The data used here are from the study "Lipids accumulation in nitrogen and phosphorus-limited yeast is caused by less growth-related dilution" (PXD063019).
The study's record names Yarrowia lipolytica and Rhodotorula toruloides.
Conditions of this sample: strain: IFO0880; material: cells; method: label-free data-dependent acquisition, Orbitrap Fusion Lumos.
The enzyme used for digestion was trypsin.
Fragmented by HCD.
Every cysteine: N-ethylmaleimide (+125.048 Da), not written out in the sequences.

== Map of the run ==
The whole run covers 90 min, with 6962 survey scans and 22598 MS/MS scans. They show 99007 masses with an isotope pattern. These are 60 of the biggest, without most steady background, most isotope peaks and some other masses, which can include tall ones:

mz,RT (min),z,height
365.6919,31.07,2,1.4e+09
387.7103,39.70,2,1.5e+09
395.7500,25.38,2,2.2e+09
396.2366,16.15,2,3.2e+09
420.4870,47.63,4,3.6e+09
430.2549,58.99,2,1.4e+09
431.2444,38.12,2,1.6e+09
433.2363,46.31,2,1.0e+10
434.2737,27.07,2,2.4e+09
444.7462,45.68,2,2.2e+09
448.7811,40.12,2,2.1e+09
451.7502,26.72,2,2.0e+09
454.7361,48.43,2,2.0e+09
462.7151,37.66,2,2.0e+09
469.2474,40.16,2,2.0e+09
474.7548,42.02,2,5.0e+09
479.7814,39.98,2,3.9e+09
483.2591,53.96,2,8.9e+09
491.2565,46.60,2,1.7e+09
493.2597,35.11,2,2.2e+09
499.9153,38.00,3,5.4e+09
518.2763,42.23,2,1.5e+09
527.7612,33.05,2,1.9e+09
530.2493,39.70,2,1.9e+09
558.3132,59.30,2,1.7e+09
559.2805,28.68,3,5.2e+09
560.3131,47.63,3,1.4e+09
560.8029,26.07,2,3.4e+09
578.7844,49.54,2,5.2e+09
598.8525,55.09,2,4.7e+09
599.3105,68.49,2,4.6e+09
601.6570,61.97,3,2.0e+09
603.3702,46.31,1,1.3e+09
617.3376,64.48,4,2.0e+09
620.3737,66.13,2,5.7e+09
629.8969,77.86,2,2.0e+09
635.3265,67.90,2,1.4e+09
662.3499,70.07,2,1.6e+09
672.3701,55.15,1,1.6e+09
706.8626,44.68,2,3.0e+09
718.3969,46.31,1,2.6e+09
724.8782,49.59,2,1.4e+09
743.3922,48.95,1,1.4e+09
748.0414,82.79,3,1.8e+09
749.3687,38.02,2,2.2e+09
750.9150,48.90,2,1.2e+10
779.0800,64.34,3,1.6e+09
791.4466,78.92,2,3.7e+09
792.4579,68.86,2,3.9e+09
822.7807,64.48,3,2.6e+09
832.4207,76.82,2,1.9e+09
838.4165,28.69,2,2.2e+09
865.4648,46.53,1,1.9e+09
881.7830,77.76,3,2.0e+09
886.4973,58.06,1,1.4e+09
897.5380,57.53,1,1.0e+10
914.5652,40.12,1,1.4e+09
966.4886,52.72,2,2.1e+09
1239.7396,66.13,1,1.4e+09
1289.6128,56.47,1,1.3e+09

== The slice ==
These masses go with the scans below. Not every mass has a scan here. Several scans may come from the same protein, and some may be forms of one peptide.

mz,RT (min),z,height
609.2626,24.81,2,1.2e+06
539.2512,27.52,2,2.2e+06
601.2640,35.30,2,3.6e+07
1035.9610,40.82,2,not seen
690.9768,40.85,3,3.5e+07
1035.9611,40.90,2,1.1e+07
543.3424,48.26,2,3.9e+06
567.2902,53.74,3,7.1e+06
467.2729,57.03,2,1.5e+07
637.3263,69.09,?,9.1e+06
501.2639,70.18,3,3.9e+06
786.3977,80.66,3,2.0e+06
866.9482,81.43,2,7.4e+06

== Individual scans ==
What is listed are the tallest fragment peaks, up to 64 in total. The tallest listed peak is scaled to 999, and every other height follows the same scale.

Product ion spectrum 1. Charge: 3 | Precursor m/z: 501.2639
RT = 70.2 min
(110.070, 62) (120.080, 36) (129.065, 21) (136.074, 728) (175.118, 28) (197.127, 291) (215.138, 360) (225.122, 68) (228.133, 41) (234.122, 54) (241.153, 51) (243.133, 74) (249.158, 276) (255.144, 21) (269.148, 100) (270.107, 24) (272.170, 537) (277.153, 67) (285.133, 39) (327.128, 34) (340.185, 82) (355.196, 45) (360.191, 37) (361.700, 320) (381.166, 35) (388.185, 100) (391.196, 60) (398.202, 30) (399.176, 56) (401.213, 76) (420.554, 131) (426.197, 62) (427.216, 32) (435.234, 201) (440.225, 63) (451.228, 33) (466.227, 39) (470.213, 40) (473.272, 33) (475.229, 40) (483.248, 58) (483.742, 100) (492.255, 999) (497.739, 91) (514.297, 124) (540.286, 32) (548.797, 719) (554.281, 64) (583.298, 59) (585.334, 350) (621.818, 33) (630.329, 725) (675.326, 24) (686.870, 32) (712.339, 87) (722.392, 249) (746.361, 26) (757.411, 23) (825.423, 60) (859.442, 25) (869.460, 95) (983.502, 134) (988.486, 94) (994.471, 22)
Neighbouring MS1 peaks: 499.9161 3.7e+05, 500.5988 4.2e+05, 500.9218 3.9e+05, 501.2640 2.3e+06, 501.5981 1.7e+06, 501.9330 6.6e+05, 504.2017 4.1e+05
Candidate: ELYINFHALEPR (confidence 99%)
Source protein: BY PROTMAP: gi|472587294|gb|EMS24793.1| Sec1 family protein [Rhodosporidium toruloides NP11] gi|647401221|emb|CDR47304.1| RHTO0S14e01970g1_1 [Rhodosporidium toruloides] (FGENESH: predicted gene_2.581, A0A0K3CEC5)
Ion assignments:
mz,ion
110.070,H immonium
120.080,F immonium
136.074,Y immonium
175.118,y(1)
215.138,a(2)
225.122,b(2)-H2O
228.133,internal-IN
243.133,b(2)
249.158,internal-LY-CO
255.144,y(2)-NH3
272.170,y(2)
277.153,internal-LY
285.133,internal-FH
340.185,internal-LEP
361.700,y(6)++
388.185,b(3)-H2O
391.196,internal-YIN
399.176,internal-NFH
401.213,y(3)
420.554,y(10)+++
435.234,y(7)++
451.228,internal-HALE
470.213,internal-NFHA
483.248,y(8)-H2O++
483.742,y(8)-NH3++
492.255,y(8)++
514.297,y(4)
540.286,y(9)-NH3++
548.797,y(9)++
585.334,y(5)
621.818,y(10)-NH3++
630.329,y(10)++
686.870,y(11)++
722.392,y(6)
869.460,y(7)
983.502,y(8)
988.486,b(8)

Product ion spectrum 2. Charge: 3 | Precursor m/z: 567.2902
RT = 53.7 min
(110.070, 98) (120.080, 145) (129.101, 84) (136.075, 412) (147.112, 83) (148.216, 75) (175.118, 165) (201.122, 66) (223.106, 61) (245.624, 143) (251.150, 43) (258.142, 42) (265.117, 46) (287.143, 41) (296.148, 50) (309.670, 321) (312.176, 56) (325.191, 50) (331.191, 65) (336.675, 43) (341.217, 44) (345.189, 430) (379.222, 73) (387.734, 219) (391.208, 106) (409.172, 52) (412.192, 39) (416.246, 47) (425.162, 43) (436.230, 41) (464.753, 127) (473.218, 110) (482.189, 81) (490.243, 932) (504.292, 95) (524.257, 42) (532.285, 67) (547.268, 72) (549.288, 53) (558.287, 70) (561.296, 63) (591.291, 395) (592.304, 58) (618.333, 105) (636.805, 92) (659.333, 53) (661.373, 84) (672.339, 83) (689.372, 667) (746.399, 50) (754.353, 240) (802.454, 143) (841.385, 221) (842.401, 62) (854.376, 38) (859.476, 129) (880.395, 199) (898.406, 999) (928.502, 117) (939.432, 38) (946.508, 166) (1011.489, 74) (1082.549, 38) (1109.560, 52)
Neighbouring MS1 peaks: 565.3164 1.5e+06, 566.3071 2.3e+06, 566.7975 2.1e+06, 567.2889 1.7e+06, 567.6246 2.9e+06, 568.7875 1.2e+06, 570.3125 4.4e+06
Candidate: PGVHINAIGSYTPSMR (confidence 99%)
Source protein: Ornithine cyclodeaminase (FGENESH: predicted gene_6.406, A0A0K3CF91)
Ion assignments:
mz,ion
110.070,H immonium
136.075,Y immonium
175.118,y(1)
245.624,y(4)++
251.150,internal-HI
258.142,internal-IGS
265.117,internal-YT
287.143,y(5)-H2O++
296.148,y(5)++
309.670,b(6)++
336.675,b(7)-NH3++
345.189,b(7)++
391.208,b(4)
409.172,internal-GSYT
412.192,y(7)-H2O++
436.230,internal-HINA
464.753,b(10)-H2O++
473.218,y(4)-NH3
490.243,y(4)
504.292,b(5)
591.291,y(5)
618.333,b(6)
661.373,a(7)
672.339,b(7)-NH3
689.372,b(7)
754.353,y(6)
802.454,b(8)
841.385,y(7)
859.476,b(9)
880.395,y(8)-H2O
898.406,y(8)
928.502,b(10)-H2O
946.508,b(10)
1011.489,y(9)

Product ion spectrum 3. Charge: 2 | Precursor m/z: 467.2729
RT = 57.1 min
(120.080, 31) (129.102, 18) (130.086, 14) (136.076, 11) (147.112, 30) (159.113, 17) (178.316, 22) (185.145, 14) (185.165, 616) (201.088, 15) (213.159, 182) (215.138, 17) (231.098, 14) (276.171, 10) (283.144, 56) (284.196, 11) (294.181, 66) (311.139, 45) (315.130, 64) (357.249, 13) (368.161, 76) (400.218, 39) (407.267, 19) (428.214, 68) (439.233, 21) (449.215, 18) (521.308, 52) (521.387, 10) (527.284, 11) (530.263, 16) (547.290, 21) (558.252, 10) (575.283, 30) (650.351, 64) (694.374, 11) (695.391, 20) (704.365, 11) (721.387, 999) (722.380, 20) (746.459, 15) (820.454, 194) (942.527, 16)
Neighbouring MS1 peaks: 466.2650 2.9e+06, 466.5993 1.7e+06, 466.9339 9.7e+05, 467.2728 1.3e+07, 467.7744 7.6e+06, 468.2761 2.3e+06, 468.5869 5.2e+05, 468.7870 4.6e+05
Candidate: LVAENLFK (confidence 99%)
Source protein: Transcription elongation factor (FGENESH: predicted gene_2.605, A0A0K3CAK6)
Ion assignments:
mz,ion
120.080,F immonium
129.102,y(1)-H2O
130.086,y(1)-NH3
147.112,y(1)
185.165,a(2)
201.088,internal-AE
213.159,b(2)
276.171,y(2)-H2O
284.196,b(3)
294.181,y(2)
315.130,internal-AEN
407.267,y(3)
428.214,internal-AENL
521.308,y(4)
527.284,b(5)
650.351,y(5)
704.365,y(6)-NH3
721.387,y(6)
820.454,y(7)

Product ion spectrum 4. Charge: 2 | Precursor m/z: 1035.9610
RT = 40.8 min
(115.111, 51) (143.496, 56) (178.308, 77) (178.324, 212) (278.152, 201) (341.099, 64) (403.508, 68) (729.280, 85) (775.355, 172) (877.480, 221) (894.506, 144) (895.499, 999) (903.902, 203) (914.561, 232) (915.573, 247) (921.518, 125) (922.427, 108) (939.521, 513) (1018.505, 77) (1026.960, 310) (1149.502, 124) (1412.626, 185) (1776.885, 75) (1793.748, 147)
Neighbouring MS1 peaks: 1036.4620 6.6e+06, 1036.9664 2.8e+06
Candidate: TYAGEHGGTFGAGGTSINDMK (confidence 90%)
Source protein: BY PROTMAP: gi|472587294|gb|EMS24793.1| Sec1 family protein [Rhodosporidium toruloides NP11] gi|647401221|emb|CDR47304.1| RHTO0S14e01970g1_1 [Rhodosporidium toruloides] (FGENESH: predicted gene_2.581, A0A0K3CEC5)
Ion assignments:
mz,ion
278.152,y(2)
775.355,y(16)++
903.902,y(19)++
922.427,y(9)
1026.960,parent-H2O++
1149.502,b(12)
1412.626,y(15)
1793.748,b(19)

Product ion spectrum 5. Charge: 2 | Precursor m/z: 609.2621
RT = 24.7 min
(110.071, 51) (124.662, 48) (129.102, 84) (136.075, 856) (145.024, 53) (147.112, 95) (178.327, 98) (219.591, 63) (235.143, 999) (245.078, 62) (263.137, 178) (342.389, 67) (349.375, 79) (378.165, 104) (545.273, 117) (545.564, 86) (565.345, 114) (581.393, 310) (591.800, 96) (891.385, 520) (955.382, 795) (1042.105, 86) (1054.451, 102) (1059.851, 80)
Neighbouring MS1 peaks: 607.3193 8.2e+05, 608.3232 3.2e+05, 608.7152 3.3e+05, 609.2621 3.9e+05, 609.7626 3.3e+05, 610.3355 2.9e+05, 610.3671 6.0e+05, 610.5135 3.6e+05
Candidate: YVDEM[Oxidation]MQASK (confidence 50%); YVDEMM[Oxidation]QASK (confidence 40%)
Source protein: BY PROTMAP: gi|472586101|gb|EMS23643.1| Mpe1-like protein [Rhodosporidium toruloides NP11] gi|647395494|emb|CDR36949.1| RHTO0S02e08944g1_1 [Rhodosporidium toruloides] (FGENESH: predicted gene_1.179, A0A0K3C655)
Ion assignments (best match):
mz,ion
129.102,y(1)-H2O
136.075,Y immonium
147.112,y(1)
235.143,a(2)
245.078,internal-DE
263.137,b(2)
378.165,b(3)
891.385,y(8)-CH4SO
955.382,y(8)
1054.451,y(9)

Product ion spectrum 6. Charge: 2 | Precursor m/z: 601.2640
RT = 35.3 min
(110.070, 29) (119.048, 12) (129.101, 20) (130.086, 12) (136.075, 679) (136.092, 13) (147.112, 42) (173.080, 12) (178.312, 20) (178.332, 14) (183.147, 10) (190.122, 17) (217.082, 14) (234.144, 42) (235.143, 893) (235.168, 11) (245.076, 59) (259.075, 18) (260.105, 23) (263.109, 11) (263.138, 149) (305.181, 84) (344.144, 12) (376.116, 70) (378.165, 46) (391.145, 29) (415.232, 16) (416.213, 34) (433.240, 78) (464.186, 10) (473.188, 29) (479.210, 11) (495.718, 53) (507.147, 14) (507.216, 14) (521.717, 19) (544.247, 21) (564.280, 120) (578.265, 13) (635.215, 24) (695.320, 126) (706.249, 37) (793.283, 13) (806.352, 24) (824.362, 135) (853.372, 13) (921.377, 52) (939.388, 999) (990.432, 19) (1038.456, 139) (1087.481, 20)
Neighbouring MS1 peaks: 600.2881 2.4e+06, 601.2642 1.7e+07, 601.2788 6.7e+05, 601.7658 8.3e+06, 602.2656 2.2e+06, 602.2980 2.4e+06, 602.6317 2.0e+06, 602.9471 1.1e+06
Candidate: YVDEMMQASK (confidence 99%)
Source protein: BY PROTMAP: gi|472586101|gb|EMS23643.1| Mpe1-like protein [Rhodosporidium toruloides NP11] gi|647395494|emb|CDR36949.1| RHTO0S02e08944g1_1 [Rhodosporidium toruloides] (FGENESH: predicted gene_1.179, A0A0K3C655)
Ion assignments:
mz,ion
129.101,y(1)-H2O
130.086,y(1)-NH3
136.075,Y immonium
147.112,y(1)
217.082,internal-DE-CO
234.144,y(2)
235.143,a(2)
245.076,internal-DE
260.105,internal-MQ
263.138,b(2)
305.181,y(3)
344.144,internal-VDE
376.116,internal-DEM
378.165,b(3)
391.145,internal-MMQ
415.232,y(4)-H2O
416.213,y(4)-NH3
433.240,y(4)
564.280,y(5)
695.320,y(6)
806.352,y(7)-H2O
824.362,y(7)
921.377,y(8)-H2O
939.388,y(8)
1038.456,y(9)

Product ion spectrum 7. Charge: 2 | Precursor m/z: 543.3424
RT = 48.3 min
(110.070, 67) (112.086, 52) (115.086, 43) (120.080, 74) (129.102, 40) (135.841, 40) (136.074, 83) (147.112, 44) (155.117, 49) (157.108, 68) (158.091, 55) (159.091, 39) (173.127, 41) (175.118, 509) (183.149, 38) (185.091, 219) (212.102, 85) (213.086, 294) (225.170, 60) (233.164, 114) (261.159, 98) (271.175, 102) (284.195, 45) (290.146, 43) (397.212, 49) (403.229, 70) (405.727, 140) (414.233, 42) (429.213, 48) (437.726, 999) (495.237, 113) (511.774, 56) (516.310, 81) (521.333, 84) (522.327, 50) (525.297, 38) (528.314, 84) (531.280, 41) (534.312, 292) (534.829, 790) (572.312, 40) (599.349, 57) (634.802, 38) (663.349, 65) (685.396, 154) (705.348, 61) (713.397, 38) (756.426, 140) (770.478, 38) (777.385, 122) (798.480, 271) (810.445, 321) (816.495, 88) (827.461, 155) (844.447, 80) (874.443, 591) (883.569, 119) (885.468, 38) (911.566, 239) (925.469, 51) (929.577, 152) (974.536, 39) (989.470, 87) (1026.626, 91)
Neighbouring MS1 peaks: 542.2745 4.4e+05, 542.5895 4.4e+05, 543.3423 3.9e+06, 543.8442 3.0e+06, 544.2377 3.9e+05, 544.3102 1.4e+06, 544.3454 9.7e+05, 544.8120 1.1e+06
Candidate: RLNTSLLLR (confidence 90%)
Source protein: Vacuolar import and degradation protein 21 (FGENESH: predicted gene_9.394, A0A0K3CKG9)
Ion assignments:
mz,ion
112.086,R-NH3 immonium
157.108,y(1)-H2O
158.091,y(1)-NH3
175.118,y(1)
271.175,y(2)-NH3
534.829,parent-NH3++
572.312,b(5)
685.396,b(6)
798.480,b(7)
816.495,y(7)
883.569,a(8)
911.566,b(8)
929.577,y(8)

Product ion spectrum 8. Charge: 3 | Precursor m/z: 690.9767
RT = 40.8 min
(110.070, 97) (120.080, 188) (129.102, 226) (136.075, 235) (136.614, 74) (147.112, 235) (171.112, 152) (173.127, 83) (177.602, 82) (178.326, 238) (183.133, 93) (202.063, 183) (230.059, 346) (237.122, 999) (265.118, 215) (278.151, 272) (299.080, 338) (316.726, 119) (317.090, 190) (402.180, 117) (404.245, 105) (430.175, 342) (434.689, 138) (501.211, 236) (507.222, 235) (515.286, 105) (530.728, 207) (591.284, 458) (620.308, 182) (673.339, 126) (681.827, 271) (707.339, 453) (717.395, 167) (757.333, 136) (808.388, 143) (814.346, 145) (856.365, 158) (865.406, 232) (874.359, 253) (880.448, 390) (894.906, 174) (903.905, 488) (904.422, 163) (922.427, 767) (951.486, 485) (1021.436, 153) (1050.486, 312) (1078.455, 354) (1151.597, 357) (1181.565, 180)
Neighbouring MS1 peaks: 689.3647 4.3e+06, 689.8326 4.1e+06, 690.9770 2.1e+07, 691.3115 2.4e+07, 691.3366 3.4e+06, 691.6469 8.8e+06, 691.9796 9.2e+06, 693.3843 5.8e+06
The same neutral mass as scan 4, in a different charge state and at about the same time. Recurring here: that scan's y(2), y(9) and y(19)++.
Candidate: TYAGEHGGTFGAGGTSINDMK (confidence 99%)
Source protein: BY PROTMAP: gi|472587294|gb|EMS24793.1| Sec1 family protein [Rhodosporidium toruloides NP11] gi|647401221|emb|CDR47304.1| RHTO0S14e01970g1_1 [Rhodosporidium toruloides] (FGENESH: predicted gene_2.581, A0A0K3CEC5)
Ion assignments:
mz,ion
110.070,H immonium
120.080,F immonium
129.102,y(1)-H2O
136.075,Y immonium
147.112,y(1)
237.122,a(2)
265.118,b(2)
278.151,y(2)
507.222,y(4)
530.728,b(11)-H2O++
620.308,y(5)
707.339,y(6)
808.388,y(7)
865.406,y(8)
874.359,b(9)
894.906,y(19)-H2O++
903.905,y(19)++
904.422,y(9)-H2O
922.427,y(9)
1021.436,b(10)
1050.486,y(11)
1078.455,b(11)

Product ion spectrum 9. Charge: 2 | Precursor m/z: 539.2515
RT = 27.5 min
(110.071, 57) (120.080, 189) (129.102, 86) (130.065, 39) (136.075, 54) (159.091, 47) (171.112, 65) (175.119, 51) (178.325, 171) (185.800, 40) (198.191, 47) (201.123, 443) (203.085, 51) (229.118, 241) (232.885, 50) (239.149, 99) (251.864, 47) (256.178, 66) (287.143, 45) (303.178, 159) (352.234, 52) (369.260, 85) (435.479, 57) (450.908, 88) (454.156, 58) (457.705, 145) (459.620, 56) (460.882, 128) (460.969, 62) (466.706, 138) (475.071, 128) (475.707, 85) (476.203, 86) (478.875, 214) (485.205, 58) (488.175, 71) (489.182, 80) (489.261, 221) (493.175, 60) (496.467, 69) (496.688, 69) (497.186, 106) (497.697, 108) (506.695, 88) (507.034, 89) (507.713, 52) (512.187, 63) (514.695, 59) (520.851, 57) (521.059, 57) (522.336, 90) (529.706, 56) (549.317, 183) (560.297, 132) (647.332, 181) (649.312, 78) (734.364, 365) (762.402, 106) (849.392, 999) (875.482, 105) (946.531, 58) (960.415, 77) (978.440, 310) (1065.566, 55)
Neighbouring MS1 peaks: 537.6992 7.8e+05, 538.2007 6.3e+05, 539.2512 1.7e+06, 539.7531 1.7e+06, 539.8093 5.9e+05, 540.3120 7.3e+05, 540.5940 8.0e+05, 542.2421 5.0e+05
Candidate: VEDSSAWAGR (confidence 99%)
Source protein: Vacuolar import and degradation protein 21 (FGENESH: predicted gene_9.394, A0A0K3CKG9)
Ion assignments:
mz,ion
159.091,W immonium
175.119,y(1)
201.123,a(2)
229.118,b(2)
303.178,y(3)
489.261,y(4)
560.297,y(5)
647.332,y(6)
734.364,y(7)
849.392,y(8)
960.415,y(9)-H2O
978.440,y(9)

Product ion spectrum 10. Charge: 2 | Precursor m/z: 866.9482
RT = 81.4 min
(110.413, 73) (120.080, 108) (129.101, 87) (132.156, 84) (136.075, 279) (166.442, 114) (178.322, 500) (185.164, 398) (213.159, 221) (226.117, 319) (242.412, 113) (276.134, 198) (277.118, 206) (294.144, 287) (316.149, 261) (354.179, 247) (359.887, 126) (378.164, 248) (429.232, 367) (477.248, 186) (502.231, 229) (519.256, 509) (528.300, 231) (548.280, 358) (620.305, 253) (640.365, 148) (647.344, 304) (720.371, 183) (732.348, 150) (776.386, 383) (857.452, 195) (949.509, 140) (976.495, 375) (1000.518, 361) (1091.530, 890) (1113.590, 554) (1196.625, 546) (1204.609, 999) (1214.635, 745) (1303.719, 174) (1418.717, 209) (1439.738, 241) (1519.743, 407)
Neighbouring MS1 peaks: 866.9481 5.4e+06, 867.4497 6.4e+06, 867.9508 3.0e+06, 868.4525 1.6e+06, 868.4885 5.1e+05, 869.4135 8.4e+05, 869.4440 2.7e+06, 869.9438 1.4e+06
Candidate: DVYLGTTHLLTPQQF (confidence 90%)
Source protein: BY PROTMAP: gi|472587294|gb|EMS24793.1| Sec1 family protein [Rhodosporidium toruloides NP11] gi|647401221|emb|CDR47304.1| RHTO0S14e01970g1_1 [Rhodosporidium toruloides] (FGENESH: predicted gene_2.581, A0A0K3CEC5)
Ion assignments:
mz,ion
120.080,F immonium
136.075,Y immonium
226.117,internal-PQ
276.134,y(2)-H2O
277.118,y(2)-NH3
294.144,y(2)
354.179,internal-PQQ
378.164,b(3)
502.231,y(4)-NH3
519.256,y(4)
548.280,b(5)
620.305,y(5)
647.344,b(12)-H2O++
720.371,b(13)++
732.348,b(7)-H2O
1000.518,b(9)
1113.590,b(10)
1196.625,b(11)-H2O
1214.635,b(11)
1439.738,b(13)

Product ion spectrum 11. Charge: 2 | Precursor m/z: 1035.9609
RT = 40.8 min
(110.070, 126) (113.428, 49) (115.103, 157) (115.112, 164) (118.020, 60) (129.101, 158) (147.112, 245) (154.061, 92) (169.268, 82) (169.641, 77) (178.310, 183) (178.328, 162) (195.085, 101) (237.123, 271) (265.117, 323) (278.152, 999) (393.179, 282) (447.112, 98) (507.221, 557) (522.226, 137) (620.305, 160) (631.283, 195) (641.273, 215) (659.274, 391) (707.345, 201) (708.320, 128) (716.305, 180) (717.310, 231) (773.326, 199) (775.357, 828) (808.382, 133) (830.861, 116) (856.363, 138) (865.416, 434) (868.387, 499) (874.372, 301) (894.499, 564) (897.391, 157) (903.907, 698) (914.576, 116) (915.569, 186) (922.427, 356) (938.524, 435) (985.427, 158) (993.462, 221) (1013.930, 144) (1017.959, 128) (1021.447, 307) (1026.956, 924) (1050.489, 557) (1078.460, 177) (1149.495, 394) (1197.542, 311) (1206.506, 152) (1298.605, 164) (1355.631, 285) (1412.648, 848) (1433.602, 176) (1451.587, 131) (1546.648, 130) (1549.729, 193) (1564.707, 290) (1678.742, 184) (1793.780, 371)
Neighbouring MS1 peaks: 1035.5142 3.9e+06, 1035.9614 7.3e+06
Same precursor as scan 4 and at about the same time. Shared peaks include that scan's b(12), b(19), y(2), y(9), y(15), y(16)++ and y(19)++.
Candidate: TYAGEHGGTFGAGGTSINDMK (confidence 99%)
Source protein: BY PROTMAP: gi|472587294|gb|EMS24793.1| Sec1 family protein [Rhodosporidium toruloides NP11] gi|647401221|emb|CDR47304.1| RHTO0S14e01970g1_1 [Rhodosporidium toruloides] (FGENESH: predicted gene_2.581, A0A0K3CEC5)
Ion assignments:
mz,ion
110.070,H immonium
129.101,y(1)-H2O
147.112,y(1)
237.123,a(2)
265.117,b(2)
278.152,y(2)
393.179,b(4)
507.221,y(4)
522.226,b(5)
620.305,y(5)
631.283,a(6)
641.273,b(6)-H2O
659.274,b(6)
707.345,y(6)
716.305,b(7)
717.310,b(16)-H2O++
773.326,b(8)
775.357,y(16)++
808.382,y(7)
830.861,b(18)-H2O++
856.363,b(9)-H2O
865.416,y(8)
868.387,y(18)++
874.372,b(9)
897.391,b(19)++
903.907,y(19)++
922.427,y(9)
985.427,y(20)++
993.462,y(10)
1021.447,b(10)
1026.956,parent-H2O++
1050.489,y(11)
1078.460,b(11)
1149.495,b(12)
1197.542,y(12)
1206.506,b(13)
1298.605,y(13)
1355.631,y(14)
1412.648,y(15)
1433.602,b(16)-H2O
1549.729,y(16)
1564.707,b(17)
1678.742,b(18)
1793.780,b(19)

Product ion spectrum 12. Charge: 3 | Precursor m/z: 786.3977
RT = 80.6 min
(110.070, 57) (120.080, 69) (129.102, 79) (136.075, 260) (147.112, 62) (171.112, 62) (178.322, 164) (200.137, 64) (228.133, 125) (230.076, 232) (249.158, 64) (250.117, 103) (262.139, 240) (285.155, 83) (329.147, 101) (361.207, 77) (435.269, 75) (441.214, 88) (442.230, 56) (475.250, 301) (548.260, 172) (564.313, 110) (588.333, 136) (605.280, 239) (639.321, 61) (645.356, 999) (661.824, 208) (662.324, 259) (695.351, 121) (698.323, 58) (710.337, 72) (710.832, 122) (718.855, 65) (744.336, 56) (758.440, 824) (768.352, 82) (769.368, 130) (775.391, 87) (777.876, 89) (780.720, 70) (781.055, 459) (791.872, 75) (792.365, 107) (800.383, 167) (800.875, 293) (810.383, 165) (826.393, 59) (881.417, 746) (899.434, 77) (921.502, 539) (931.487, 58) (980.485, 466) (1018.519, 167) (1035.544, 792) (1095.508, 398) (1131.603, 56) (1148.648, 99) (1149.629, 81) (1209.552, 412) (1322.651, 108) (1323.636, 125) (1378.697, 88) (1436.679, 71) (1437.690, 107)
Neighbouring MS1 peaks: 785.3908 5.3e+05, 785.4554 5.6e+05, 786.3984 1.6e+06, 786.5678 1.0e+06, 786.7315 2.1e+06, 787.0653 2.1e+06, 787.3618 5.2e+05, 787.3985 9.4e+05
Candidate: LALHEMDAVDNLNYLGLNVDK (confidence 99%)
Source protein: BY PROTMAP: gi|472587294|gb|EMS24793.1| Sec1 family protein [Rhodosporidium toruloides NP11] gi|647401221|emb|CDR47304.1| RHTO0S14e01970g1_1 [Rhodosporidium toruloides] (FGENESH: predicted gene_2.581, A0A0K3CEC5)
Ion assignments:
mz,ion
110.070,H immonium
129.102,y(1)-H2O
136.075,Y immonium
147.112,y(1)
171.112,internal-AV
200.137,internal-NL-CO
228.133,internal-NL
230.076,internal-DN
262.139,y(2)
285.155,internal-GLN
329.147,internal-VDN
361.207,y(3)
435.269,b(4)
441.214,b(8)++
442.230,internal-VDNL
475.250,y(4)
548.260,b(10)++
564.313,b(5)
588.333,y(5)
605.280,b(11)++
645.356,y(6)
661.824,b(12)++
662.324,b(12)++ isotope
695.351,b(6)
710.337,b(13)-NH3++
710.832,b(13)-NH3++ isotope
758.440,y(7)
780.720,parent-NH3+++
792.365,b(7)-H2O
800.383,b(14)++
810.383,b(7)
881.417,b(8)
921.502,y(8)
980.485,b(9)
1018.519,y(9)-NH3
1035.544,y(9)
1095.508,b(10)
1131.603,y(10)-NH3
1209.552,b(11)
1322.651,b(12)
1436.679,b(13)
1437.690,b(13) isotope

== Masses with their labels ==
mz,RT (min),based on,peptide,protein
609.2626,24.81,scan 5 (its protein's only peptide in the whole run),YVDEM[Oxidation]MQASK (site uncertain),BY PROTMAP: gi|472586101|gb|EMS23643.1| Mpe1-like protein [Rhodosporidium toruloides NP11] gi|647395494|emb|CDR36949.1| RHTO0S02e08944g1_1 [Rhodosporidium toruloides] (A0A0K3C655) (rests on one peptide)
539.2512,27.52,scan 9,VEDSSAWAGR,Vacuolar import and degradation protein 21 (A0A0K3CKG9)
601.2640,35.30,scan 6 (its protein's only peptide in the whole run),YVDEMMQASK,BY PROTMAP: gi|472586101|gb|EMS23643.1| Mpe1-like protein [Rhodosporidium toruloides NP11] gi|647395494|emb|CDR36949.1| RHTO0S02e08944g1_1 [Rhodosporidium toruloides] (A0A0K3C655) (rests on one peptide)
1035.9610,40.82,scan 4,TYAGEHGGTFGAGGTSINDMK,BY PROTMAP: gi|472587294|gb|EMS24793.1| Sec1 family protein [Rhodosporidium toruloides NP11] gi|647401221|emb|CDR47304.1| RHTO0S14e01970g1_1 [Rhodosporidium toruloides] (A0A0K3CEC5)
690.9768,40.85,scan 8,TYAGEHGGTFGAGGTSINDMK,BY PROTMAP: gi|472587294|gb|EMS24793.1| Sec1 family protein [Rhodosporidium toruloides NP11] gi|647401221|emb|CDR47304.1| RHTO0S14e01970g1_1 [Rhodosporidium toruloides] (A0A0K3CEC5)
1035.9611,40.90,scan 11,TYAGEHGGTFGAGGTSINDMK,BY PROTMAP: gi|472587294|gb|EMS24793.1| Sec1 family protein [Rhodosporidium toruloides NP11] gi|647401221|emb|CDR47304.1| RHTO0S14e01970g1_1 [Rhodosporidium toruloides] (A0A0K3CEC5)
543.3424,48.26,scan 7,RLNTSLLLR,Vacuolar import and degradation protein 21 (A0A0K3CKG9)
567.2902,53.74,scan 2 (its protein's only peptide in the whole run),PGVHINAIGSYTPSMR,Ornithine cyclodeaminase (A0A0K3CF91) (rests on one peptide)
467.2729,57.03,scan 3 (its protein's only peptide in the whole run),LVAENLFK,Transcription elongation factor (A0A0K3CAK6) (rests on one peptide)
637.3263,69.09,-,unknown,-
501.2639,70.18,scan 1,ELYINFHALEPR,BY PROTMAP: gi|472587294|gb|EMS24793.1| Sec1 family protein [Rhodosporidium toruloides NP11] gi|647401221|emb|CDR47304.1| RHTO0S14e01970g1_1 [Rhodosporidium toruloides] (A0A0K3CEC5)
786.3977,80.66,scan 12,LALHEMDAVDNLNYLGLNVDK,BY PROTMAP: gi|472587294|gb|EMS24793.1| Sec1 family protein [Rhodosporidium toruloides NP11] gi|647401221|emb|CDR47304.1| RHTO0S14e01970g1_1 [Rhodosporidium toruloides] (A0A0K3CEC5)
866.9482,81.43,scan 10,DVYLGTTHLLTPQQF,BY PROTMAP: gi|472587294|gb|EMS24793.1| Sec1 family protein [Rhodosporidium toruloides NP11] gi|647401221|emb|CDR47304.1| RHTO0S14e01970g1_1 [Rhodosporidium toruloides] (A0A0K3CEC5)

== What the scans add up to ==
- Scans 1, 4, 8, 10, 11 and 12: 4 peptides of BY PROTMAP: gi|472587294|gb|EMS24793.1| Sec1 family protein [Rhodosporidium toruloides NP11] gi|647401221|emb|CDR47304.1| RHTO0S14e01970g1_1 [Rhodosporidium toruloides] (FGENESH: predicted gene_2.581, A0A0K3CEC5). These scans cover residues 145-156, 347-367, 472-492 and 613-627 of its 750 residues.
- Scans 7 and 9: 2 peptides of Vacuolar import and degradation protein 21 (FGENESH: predicted gene_9.394, A0A0K3CKG9). These scans cover residues 283-291 and 666-675 of its 1056 residues.